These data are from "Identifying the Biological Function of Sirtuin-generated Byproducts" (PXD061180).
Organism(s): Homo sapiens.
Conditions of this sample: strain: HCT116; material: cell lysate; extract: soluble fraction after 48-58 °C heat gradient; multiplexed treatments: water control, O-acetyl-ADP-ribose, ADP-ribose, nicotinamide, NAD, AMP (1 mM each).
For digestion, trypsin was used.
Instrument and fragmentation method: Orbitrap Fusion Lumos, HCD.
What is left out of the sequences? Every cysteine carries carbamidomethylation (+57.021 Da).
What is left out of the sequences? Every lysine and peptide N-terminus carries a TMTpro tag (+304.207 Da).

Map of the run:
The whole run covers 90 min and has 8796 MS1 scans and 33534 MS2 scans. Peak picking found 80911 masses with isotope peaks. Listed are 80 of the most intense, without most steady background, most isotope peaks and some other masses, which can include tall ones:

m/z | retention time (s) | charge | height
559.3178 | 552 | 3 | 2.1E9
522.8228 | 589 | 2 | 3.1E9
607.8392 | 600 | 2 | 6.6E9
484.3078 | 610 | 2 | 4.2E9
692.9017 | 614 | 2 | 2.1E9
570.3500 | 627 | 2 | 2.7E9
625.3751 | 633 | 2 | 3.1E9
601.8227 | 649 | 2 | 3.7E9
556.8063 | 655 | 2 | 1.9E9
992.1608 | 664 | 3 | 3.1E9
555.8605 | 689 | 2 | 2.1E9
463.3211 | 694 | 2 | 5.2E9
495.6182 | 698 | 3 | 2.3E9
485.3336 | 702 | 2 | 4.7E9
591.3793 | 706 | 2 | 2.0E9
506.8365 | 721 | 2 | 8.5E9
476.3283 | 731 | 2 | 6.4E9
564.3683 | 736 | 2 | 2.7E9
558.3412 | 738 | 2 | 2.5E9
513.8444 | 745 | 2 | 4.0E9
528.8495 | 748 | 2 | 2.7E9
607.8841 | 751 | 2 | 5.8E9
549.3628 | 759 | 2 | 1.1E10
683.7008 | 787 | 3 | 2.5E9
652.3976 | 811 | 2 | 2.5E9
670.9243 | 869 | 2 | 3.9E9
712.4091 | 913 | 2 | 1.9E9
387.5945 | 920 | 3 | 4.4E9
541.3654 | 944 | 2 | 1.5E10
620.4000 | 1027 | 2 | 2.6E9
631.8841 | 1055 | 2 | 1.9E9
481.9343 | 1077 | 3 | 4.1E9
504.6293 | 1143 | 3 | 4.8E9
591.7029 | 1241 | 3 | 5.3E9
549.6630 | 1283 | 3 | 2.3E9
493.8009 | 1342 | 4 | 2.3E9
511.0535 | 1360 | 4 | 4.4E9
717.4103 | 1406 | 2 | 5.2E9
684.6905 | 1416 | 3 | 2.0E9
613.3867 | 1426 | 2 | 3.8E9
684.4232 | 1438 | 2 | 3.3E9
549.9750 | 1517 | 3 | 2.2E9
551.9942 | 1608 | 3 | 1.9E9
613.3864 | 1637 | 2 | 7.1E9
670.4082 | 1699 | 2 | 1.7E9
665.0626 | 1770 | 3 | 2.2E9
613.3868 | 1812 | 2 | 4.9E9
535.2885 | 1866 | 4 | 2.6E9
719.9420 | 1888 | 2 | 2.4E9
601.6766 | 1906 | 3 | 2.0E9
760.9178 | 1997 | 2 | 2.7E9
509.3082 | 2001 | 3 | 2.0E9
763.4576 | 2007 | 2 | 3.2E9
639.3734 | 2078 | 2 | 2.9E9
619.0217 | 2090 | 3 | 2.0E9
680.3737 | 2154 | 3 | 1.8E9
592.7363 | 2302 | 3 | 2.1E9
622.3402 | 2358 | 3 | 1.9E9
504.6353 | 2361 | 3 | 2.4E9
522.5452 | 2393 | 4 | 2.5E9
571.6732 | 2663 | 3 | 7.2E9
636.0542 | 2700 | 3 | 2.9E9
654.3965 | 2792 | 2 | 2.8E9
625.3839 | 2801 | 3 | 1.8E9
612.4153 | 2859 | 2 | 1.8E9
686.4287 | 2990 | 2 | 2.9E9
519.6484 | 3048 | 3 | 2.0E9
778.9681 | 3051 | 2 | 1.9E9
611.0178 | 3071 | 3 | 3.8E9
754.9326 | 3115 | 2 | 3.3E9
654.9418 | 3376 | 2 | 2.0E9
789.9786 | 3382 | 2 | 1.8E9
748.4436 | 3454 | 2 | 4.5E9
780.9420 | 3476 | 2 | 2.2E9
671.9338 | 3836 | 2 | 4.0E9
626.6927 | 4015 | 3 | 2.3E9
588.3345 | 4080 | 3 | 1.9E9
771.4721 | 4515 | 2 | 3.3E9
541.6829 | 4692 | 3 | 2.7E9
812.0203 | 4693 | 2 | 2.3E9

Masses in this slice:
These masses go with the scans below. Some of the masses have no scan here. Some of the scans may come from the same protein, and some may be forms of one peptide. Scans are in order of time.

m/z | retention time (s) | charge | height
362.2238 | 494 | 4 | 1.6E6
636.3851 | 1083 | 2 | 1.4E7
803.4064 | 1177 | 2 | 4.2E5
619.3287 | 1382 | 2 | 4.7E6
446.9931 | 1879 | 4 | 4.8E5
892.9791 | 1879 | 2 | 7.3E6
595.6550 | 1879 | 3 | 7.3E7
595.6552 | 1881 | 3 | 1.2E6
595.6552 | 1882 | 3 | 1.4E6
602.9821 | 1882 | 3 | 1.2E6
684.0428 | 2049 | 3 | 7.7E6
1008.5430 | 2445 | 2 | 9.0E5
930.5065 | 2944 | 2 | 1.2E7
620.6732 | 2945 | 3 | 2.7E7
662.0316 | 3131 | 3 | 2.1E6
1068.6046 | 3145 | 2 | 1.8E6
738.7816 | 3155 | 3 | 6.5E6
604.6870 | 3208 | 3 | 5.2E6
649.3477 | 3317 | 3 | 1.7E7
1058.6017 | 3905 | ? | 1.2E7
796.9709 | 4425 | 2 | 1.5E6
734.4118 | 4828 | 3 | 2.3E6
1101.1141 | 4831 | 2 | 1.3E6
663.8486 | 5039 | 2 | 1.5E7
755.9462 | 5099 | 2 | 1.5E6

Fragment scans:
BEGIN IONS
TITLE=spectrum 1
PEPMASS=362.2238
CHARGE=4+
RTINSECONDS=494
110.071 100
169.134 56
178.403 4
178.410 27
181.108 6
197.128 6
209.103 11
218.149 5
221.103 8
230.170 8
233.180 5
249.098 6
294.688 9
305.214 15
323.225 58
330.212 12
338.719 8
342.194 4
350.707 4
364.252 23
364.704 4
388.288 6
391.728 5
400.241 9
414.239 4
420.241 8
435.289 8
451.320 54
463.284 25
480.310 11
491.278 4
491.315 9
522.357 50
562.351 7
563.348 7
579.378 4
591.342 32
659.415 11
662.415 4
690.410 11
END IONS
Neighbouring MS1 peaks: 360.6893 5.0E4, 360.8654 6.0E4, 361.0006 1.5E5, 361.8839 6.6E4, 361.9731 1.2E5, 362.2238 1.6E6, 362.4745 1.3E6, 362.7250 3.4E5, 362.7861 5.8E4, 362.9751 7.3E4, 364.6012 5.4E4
Matched peaks: 451.320: y1 +K; 522.357: y2 +A; 330.212: y3++ +H; 659.415: b4; 110.071: H immonium; 305.214: cleaved tag
Peptide: PVSAQHAK (confident, 99%)
Protein: Polypyrimidine tract-binding protein 1 (PTBP1, P26599)

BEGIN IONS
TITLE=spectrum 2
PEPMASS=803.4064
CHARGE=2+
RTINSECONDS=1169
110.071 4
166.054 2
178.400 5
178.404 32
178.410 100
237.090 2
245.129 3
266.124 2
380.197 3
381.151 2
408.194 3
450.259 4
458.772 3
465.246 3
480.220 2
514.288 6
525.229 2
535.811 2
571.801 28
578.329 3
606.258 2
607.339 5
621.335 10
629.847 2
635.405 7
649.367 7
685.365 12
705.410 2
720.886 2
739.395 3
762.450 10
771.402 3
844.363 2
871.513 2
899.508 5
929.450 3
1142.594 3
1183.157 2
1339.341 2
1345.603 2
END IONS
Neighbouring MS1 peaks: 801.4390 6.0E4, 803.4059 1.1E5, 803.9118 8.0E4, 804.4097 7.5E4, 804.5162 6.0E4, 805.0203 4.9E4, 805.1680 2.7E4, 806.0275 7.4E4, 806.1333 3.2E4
Matched peaks: 166.054: y1 +M(ox); 237.090: y2 +A; 844.363: y7; 465.246: b1 +C; 578.329: b2 +L; 649.367: b3 +A; 762.450: b4 +L; 899.508: b5 +H; 450.259: b5++; 514.288: b6++ +Q; 1142.594: b7 +D; 571.801: b7++; 621.335: b8++ +V; 685.365: b9++ +Q; 720.886: b10++ +A; 871.513: a5; 771.402: precursor-CH4SO++; 381.151: HQD internal; 480.220: HQDV internal; 110.071: H immonium
Peptide: CLALHQDVQAM(ox) (confident, 99%)
Protein: Aldehyde dehydrogenase family 16 member A1 (ALDH16A1, Q8IZ83)

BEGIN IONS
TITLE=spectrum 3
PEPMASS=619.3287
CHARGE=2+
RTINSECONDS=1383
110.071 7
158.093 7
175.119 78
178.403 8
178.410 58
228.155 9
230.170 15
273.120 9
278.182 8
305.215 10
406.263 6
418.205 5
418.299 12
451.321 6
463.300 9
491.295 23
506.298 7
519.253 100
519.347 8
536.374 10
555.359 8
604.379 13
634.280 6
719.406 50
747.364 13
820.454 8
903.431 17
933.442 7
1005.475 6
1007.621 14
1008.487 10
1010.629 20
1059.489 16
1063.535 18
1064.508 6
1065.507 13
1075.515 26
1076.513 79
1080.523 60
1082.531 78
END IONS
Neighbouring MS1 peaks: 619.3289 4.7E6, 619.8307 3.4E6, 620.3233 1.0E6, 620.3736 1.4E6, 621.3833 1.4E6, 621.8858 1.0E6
Matched peaks: 175.119: y1 +R; 418.205: y3 +QD; 519.253: y4 +T; 634.280: y5 +D; 747.364: y6 +L; 491.295: b1 +W; 604.379: b2 +L; 719.406: b3 +D; 820.454: b4 +T; 1063.535: b6 +QD; 158.093: y1-NH3; 273.120: y2-NH3; 463.300: a1; 305.215: cleaved tag
Peptide: WLDTQDR (confident, 98%)
Protein: Aldehyde dehydrogenase family 16 member A1 (ALDH16A1, Q8IZ83)

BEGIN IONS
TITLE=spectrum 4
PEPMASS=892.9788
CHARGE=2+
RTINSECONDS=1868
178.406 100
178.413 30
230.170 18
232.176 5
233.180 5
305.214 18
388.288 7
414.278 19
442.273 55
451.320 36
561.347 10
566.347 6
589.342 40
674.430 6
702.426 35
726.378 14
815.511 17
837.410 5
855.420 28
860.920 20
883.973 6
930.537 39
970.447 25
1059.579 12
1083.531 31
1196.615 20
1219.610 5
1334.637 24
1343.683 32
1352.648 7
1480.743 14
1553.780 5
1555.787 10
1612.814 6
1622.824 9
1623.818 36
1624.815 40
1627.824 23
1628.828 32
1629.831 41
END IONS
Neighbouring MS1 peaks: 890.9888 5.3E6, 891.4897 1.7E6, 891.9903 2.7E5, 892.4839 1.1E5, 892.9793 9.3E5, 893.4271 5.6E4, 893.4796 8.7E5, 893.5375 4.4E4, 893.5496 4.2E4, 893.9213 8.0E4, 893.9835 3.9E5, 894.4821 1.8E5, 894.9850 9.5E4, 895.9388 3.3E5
Matched peaks: 451.320: y1 +K; 566.347: y2 +D; 726.378: y3 +C; 855.420: y4 +E; 970.447: y5 +D; 1083.531: y6 +L; 1196.615: y7 +I; 1343.683: y8 +F; 442.273: b1 +H; 589.342: b2 +F; 702.426: b3 +I; 815.511: b4 +L; 930.537: b5 +D; 1059.579: b6 +E; 1219.610: b7 +C; 1334.637: b8 +D; 837.410: y4-H2O; 414.278: a1; 561.347: a2; 674.430: a3; 883.973: precursor-H2O++; 305.214: cleaved tag
Peptide: HFILDECDK (confident, 99%)
Protein: Spliceosome RNA helicase DDX39B (DDX39B, Q13838)

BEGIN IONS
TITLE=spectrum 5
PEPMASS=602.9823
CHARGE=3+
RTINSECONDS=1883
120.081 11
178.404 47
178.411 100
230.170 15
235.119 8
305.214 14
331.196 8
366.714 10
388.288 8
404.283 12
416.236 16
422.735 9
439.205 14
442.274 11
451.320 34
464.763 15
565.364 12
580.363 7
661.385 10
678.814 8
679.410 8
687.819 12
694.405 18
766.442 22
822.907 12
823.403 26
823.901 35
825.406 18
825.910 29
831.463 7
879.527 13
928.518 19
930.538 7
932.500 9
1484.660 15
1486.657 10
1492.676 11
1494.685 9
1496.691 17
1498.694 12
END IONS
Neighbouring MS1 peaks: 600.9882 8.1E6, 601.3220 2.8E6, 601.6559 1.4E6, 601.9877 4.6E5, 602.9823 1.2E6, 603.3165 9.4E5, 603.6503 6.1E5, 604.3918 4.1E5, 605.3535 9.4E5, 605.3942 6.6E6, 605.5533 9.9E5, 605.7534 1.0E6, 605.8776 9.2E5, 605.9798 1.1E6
Matched peaks: 451.320: y1 +K; 439.205: y4++ +ECD(na); 442.274: b1 +H; 930.538: b5; 678.814: b8++ +ECD(na); 120.081: F immonium; 305.214: cleaved tag
Peptide: HFILDECDK + a sodium ion in place of a proton (+21.982 Da) (site open) (doubtful, 25%)
Protein: Spliceosome RNA helicase DDX39B (DDX39B, Q13838), if the peptide is right

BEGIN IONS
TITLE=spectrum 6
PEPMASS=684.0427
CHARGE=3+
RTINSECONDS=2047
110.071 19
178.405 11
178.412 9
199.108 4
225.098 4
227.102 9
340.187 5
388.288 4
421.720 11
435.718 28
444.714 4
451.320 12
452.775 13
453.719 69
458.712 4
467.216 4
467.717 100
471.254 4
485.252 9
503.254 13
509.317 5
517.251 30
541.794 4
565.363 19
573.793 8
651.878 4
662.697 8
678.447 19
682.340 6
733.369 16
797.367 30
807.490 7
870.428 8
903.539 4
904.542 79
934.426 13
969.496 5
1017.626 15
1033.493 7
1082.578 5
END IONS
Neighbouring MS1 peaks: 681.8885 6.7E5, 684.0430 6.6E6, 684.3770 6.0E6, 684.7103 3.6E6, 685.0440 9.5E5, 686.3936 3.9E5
Matched peaks: 451.320: y1 +K; 565.363: y2 +N; 678.447: y3 +L; 807.490: y4 +E; 904.542: y5 +P; 452.775: y5++; 1017.626: y6 +L; 509.317: y6++; 682.340: b3 +M(ox)TE; 797.367: b4 +D; 934.426: b5 +H; 467.717: b5++; 1033.493: b6 +V; 517.251: b6++; 573.793: b7++ +L; 733.369: b4-CH4SO; 870.428: b5-CH4SO; 458.712: b5-H2O++; 969.496: b6-CH4SO; 1082.578: b7-CH4SO; 199.108: PE-CO internal; 227.102: PE internal; 340.187: LPE internal; 110.071: H immonium
Peptide: M(ox)TEDHVLPELNK (confident, 99%)
Protein: Anaphase-promoting complex subunit 4 (ANAPC4, Q9UJX5)

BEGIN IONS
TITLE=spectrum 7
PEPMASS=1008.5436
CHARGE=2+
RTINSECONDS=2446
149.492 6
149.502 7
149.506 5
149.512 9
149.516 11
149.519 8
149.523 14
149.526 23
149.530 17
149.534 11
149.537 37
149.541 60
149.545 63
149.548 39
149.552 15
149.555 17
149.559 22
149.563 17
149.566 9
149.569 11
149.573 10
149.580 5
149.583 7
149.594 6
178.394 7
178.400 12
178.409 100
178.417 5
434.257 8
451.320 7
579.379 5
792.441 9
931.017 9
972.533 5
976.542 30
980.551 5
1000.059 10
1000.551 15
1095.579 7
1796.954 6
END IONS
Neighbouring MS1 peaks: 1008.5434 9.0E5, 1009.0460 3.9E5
Matched peaks: 451.320: y1 +K; 579.379: y2 +Q; 980.551: y5 +QCL; 1095.579: y6 +D; 972.533: b6-CH4SO; 976.542: precursor-CH4SO++
Peptide: M(ox)ENIIDQCLQK (tentative, 50%)
Protein: Anaphase-promoting complex subunit 4 (ANAPC4, Q9UJX5), if the peptide is right

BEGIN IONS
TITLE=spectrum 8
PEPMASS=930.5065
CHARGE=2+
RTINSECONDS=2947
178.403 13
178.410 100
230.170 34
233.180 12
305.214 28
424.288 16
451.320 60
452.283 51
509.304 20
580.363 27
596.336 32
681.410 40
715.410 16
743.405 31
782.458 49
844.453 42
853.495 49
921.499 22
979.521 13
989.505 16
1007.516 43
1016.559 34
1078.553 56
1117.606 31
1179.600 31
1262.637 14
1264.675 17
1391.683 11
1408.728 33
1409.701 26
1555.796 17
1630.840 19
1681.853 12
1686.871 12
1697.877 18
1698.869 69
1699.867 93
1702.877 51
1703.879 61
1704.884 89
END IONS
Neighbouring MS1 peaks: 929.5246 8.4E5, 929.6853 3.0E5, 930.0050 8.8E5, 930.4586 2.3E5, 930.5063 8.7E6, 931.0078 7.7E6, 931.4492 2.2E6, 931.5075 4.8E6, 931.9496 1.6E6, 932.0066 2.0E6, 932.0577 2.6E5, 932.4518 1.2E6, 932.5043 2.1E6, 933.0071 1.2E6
Matched peaks: 451.320: y1 +K; 580.363: y2 +E; 681.410: y3 +T; 782.458: y4 +T; 853.495: y5 +A; 1016.559: y6 +Y; 1117.606: y7 +T; 1264.675: y8 +F; 1408.728: y10 +GS; 452.283: b1 +F; 509.304: b2 +G; 596.336: b3 +S; 743.405: b4 +F; 844.453: b5 +T; 1007.516: b6 +Y; 1078.553: b7 +A; 1179.600: b8 +T; 1409.701: b10 +TE; 989.505: b6-H2O; 1262.637: b9-H2O; 1391.683: b10-H2O; 424.288: a1; 715.410: a4; 979.521: a6; 921.499: precursor-H2O++; 305.214: cleaved tag
Peptide: FGSFTYATTEK (confident, 99%)
Protein: Anaphase-promoting complex subunit 4 (ANAPC4, Q9UJX5)

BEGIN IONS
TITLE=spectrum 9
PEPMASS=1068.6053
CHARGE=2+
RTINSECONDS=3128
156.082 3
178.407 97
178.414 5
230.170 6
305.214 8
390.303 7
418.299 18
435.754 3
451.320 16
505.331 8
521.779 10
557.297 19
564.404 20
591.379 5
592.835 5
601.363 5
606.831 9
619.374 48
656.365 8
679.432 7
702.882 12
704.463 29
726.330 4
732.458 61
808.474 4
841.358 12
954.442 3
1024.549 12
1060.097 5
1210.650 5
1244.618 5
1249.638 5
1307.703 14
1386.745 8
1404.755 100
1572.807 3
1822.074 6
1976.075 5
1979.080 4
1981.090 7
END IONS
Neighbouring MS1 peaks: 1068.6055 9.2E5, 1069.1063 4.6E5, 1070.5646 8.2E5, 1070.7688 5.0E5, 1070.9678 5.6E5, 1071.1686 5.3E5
Matched peaks: 451.320: y1 +K; 564.404: y2 +L; 679.432: y3 +D; 808.474: y4 +E; 1024.549: y6 +SE; 1210.650: y8 +SV; 1307.703: y9 +P; 1404.755: y10 +P; 702.882: y10++; 418.299: b1 +L; 505.331: b2 +S; 619.374: b3 +N; 732.458: b4 +I; 1572.807: b12; 1386.745: y10-H2O; 601.363: b3-H2O; 390.303: a1; 591.379: a3; 704.463: a4; 1060.097: precursor-NH3++; 305.214: cleaved tag
Peptide: LSNIPPSVSEEDLK (confident, 99%)
Protein: Polypyrimidine tract-binding protein 1 (PTBP1, P26599)

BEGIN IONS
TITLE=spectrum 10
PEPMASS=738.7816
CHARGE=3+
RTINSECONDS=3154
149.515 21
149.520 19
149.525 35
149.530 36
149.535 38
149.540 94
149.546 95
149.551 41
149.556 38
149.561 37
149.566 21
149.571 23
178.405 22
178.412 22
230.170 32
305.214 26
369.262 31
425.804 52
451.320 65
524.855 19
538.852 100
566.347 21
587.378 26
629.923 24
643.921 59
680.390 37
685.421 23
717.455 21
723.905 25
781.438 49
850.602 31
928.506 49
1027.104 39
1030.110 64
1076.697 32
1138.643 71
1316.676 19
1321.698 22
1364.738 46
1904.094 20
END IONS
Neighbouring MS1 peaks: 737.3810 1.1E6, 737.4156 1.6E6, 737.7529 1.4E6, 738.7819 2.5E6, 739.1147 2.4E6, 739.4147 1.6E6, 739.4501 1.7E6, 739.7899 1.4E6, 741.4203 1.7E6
Matched peaks: 451.320: y1 +K; 566.347: y2 +D; 680.390: y3 +N; 781.438: y4 +T; 928.506: y5 +F; 1138.643: y7 +PL; 1364.738: y9 +PE; 369.262: b1++ +K; 850.602: b2 +L; 425.804: b2++; 1076.697: b4 +PE; 538.852: b4++; 587.378: b5++ +P; 643.921: b6++ +L; 717.455: b7++ +F; 305.214: cleaved tag
Peptide: KLPEPLFTNDK (confident, 99%)
Protein: Rho GTPase-activating protein 21 (ARHGAP21, Q5T5U3)

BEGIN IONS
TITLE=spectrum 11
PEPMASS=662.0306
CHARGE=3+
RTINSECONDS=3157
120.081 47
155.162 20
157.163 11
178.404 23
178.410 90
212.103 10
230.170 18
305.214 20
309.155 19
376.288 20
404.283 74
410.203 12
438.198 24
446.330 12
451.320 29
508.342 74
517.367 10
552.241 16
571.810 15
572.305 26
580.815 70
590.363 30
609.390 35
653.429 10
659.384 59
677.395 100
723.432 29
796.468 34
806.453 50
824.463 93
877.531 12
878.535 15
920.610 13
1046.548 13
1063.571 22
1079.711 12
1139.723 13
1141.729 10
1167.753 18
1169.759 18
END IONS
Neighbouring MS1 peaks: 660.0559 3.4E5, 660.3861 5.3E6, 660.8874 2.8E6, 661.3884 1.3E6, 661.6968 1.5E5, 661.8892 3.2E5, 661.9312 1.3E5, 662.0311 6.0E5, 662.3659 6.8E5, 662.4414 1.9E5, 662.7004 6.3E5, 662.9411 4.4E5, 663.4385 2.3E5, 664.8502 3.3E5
Matched peaks: 451.320: y1 +K; 508.342: y2 +G; 609.390: y3 +T; 723.432: y4 +N; 1063.571: y7 +PNE; 580.815: y8++ +P; 404.283: b1 +V; 590.363: b2 +W; 677.395: b3 +S; 824.463: b4 +F; 1046.548: y7-NH3; 571.810: y8-H2O++; 572.305: y8-NH3++; 659.384: b3-H2O; 806.453: b4-H2O; 376.288: a1; 796.468: a4; 212.103: PN internal; 309.155: PPN internal; 438.198: PPNE internal; 552.241: PPNEN internal; 120.081: F immonium; 305.214: cleaved tag
Peptide: VWSFPPNENTGK (confident, 99%)
Protein: Anaphase-promoting complex subunit 4 (ANAPC4, Q9UJX5)

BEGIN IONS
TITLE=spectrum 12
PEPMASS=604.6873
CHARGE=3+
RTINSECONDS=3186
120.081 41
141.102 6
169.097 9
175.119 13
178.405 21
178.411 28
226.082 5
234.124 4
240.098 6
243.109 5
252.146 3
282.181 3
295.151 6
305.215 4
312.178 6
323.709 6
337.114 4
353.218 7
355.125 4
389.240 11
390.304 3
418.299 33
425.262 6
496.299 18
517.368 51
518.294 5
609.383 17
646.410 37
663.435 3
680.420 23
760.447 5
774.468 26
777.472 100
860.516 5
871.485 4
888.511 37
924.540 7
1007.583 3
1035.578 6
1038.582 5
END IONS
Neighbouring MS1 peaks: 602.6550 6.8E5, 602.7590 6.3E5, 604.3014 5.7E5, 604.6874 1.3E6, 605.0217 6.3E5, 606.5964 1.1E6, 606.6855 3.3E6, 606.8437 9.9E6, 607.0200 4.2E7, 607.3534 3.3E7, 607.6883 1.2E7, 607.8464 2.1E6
Matched peaks: 175.119: y1 +R; 312.178: y2 +H; 425.262: y3 +I; 496.299: y4 +A; 609.383: y5 +I; 680.420: y6 +A; 777.472: y7 +P; 389.240: y7++; 924.540: y8 +F; 1038.582: y9 +N; 418.299: b1 +L; 517.368: b2 +V; 646.410: b3 +E; 774.468: b4 +Q; 888.511: b5 +N; 1035.578: b6 +F; 295.151: y2-NH3; 760.447: y7-NH3; 871.485: b5-NH3; 390.304: a1; 860.516: a5; 1007.583: a6; 141.102: PA-CO internal; 169.097: PA internal; 243.109: QN internal; 282.181: PAI internal; 353.218: PAIA internal; 120.081: F immonium; 305.215: cleaved tag
Peptide: LVEQNFPAIAIHR (confident, 99%)
Protein: Spliceosome RNA helicase DDX39B (DDX39B, Q13838) (or a close relative)

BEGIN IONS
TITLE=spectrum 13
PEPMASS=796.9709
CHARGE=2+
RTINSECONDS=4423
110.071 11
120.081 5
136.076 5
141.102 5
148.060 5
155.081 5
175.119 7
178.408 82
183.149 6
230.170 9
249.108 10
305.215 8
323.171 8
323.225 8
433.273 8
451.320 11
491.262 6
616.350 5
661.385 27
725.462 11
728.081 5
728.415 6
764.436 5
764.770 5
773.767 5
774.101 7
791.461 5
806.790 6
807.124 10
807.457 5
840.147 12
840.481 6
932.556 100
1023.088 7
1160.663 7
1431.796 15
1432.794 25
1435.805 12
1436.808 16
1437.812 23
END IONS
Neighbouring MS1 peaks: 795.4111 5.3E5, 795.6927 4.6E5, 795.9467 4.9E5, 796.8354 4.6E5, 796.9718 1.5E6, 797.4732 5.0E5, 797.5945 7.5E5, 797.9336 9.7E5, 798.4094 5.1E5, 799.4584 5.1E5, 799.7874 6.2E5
Matched peaks: 175.119: y1 +R; 932.556: y8; 1160.663: y10 +LD; 433.273: b1 +Q; 661.385: b3 +LD; 491.262: y4-NH3; 136.076: Y immonium; 305.215: cleaved tag
Peptide: QLDPLTIYGIR (fairly confident, 90%)
Protein: Protein BANP (BANP, Q8N9N5)

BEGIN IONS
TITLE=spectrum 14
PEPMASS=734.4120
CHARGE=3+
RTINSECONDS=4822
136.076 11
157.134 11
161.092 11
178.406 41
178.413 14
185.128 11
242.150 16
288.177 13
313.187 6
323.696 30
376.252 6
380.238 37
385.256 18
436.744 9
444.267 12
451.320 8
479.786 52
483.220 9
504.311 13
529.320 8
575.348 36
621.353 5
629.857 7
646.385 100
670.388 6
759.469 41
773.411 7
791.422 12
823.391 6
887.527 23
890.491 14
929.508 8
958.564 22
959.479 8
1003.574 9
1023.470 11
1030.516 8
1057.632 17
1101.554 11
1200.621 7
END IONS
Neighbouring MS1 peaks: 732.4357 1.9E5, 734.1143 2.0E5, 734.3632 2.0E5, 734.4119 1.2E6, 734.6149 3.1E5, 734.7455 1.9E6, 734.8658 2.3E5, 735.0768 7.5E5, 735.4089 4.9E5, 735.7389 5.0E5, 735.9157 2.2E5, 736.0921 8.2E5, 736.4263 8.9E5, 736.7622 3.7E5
Matched peaks: 161.092: y2 +AA; 376.252: b1 +A; 504.311: b2 +Q; 575.348: b3 +A; 646.385: b4 +A; 759.469: b5 +L; 887.527: b6 +Q; 958.564: b7 +A; 1057.632: b8 +V; 313.187: ALQ internal
Peptide: AQAALQAVNSVQSGNLALAA (fairly confident, 90%)
Protein: Polypyrimidine tract-binding protein 1 (PTBP1, P26599)

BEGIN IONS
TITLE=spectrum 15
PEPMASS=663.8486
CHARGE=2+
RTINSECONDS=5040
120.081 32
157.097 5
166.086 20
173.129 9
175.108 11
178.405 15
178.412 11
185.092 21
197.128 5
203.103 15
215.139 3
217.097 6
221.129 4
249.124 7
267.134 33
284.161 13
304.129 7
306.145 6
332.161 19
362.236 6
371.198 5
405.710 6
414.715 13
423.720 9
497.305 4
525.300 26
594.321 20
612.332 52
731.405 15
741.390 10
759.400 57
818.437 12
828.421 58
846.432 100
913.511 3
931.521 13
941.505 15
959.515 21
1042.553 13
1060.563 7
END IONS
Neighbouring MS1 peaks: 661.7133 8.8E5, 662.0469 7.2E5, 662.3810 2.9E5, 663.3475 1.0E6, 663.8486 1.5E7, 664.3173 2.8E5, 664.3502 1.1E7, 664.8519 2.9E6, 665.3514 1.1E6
Matched peaks: 166.086: y1 +F; 267.134: y2 +T; 362.236: b1 +G; 525.300: b2 +Y; 612.332: b3 +S; 759.400: b4 +F; 846.432: b5 +S; 959.515: b6 +L; 1060.563: b7 +T; 249.124: y2-H2O; 594.321: b3-H2O; 741.390: b4-H2O; 828.421: b5-H2O; 941.505: b6-H2O; 1042.553: b7-H2O; 497.305: a2; 731.405: a4; 818.437: a5; 931.521: a6; 175.108: TT-CO internal; 185.092: TT-H2O internal; 197.128: LT-H2O internal; 203.103: TT internal; 215.139: LT internal; 120.081: F immonium
Peptide: GYSFSLTTF (confident, 99%)
Protein: Proteasome subunit alpha type-2 (PSMA2, P25787)

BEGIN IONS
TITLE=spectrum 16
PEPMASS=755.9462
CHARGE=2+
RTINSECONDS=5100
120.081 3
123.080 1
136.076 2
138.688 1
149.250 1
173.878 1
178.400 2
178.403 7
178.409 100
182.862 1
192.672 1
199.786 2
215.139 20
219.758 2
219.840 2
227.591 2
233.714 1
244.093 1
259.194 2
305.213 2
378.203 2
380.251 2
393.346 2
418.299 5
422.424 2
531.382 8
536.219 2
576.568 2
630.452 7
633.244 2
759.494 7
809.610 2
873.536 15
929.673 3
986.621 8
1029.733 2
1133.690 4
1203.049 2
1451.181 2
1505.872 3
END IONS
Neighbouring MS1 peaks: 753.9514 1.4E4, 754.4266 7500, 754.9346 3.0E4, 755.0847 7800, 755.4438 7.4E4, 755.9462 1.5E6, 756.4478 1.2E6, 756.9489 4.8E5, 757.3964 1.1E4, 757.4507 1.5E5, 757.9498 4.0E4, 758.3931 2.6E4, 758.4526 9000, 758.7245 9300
Matched peaks: 215.139: y2 +PV; 378.203: y3 +Y; 418.299: b1 +I; 531.382: b2 +I; 630.452: b3 +V; 759.494: b4 +E; 873.536: b5 +N; 986.621: b6 +L; 1133.690: b7 +F; 120.081: F immonium; 136.076: Y immonium; 305.213: cleaved tag
Peptide: IIVENLFYPV (confident, 99%)
Protein: Polypyrimidine tract-binding protein 1 (PTBP1, P26599)

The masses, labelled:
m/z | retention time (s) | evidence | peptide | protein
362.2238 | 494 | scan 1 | PVSAQHAK | PTBP1
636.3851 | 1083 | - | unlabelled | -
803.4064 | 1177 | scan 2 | CLALHQDVQAM(ox) | ALDH16A1
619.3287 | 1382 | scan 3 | WLDTQDR | ALDH16A1
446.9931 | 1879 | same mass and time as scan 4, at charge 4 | HFILDECDK | DDX39B
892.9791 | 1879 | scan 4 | HFILDECDK | DDX39B
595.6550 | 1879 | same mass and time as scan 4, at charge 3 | HFILDECDK | DDX39B
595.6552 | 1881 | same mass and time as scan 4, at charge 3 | HFILDECDK | DDX39B
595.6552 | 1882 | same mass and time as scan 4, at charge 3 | HFILDECDK | DDX39B
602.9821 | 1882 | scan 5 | HFILDECDK + a sodium ion in place of a proton (+21.982 Da) (site open) (only a guess) | DDX39B, if the peptide is right
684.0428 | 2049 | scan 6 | M(ox)TEDHVLPELNK | ANAPC4
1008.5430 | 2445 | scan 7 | M(ox)ENIIDQCLQK (uncertain) | ANAPC4, if the peptide is right
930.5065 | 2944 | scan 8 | FGSFTYATTEK | ANAPC4
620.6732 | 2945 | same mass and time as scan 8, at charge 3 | FGSFTYATTEK | ANAPC4
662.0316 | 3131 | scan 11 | VWSFPPNENTGK | ANAPC4
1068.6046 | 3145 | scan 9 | LSNIPPSVSEEDLK | PTBP1
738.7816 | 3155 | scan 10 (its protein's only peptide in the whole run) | KLPEPLFTNDK | ARHGAP21 (rests on one peptide)
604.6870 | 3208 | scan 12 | LVEQNFPAIAIHR | DDX39B (or a close relative)
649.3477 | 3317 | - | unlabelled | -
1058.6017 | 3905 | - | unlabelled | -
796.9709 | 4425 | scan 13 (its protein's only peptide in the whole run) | QLDPLTIYGIR | BANP (rests on one peptide)
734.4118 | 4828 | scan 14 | AQAALQAVNSVQSGNLALAA | PTBP1
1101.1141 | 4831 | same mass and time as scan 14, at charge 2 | AQAALQAVNSVQSGNLALAA | PTBP1
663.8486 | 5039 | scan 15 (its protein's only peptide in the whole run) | GYSFSLTTF | PSMA2 (rests on one peptide)
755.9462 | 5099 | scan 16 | IIVENLFYPV | PTBP1

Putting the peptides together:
- Scans 1, 9, 14 and 16: 4 peptides of Polypyrimidine tract-binding protein 1 (PTBP1, P26599). These scans cover residues 147-166, 186-195, 231-238 and 484-497 of its 557 residues.
- Scans 2 and 3: 2 peptides of Aldehyde dehydrogenase family 16 member A1 (ALDH16A1, Q8IZ83). These scans cover residues 32-38 and 732-742 of its 802 residues.
- Scans 4 and 12: 2 peptides of Spliceosome RNA helicase DDX39B (DDX39B, Q13838). These scans cover residues 192-200 and 307-319 of its 428 residues. 1 of the peptides could also come from a close relative. Scan 5 may belong here too.
- Scans 6, 8 and 11: 3 peptides of Anaphase-promoting complex subunit 4 (ANAPC4, Q9UJX5). These scans cover residues 55-66, 428-439 and 620-630 of its 808 residues. Scan 7 may belong here too.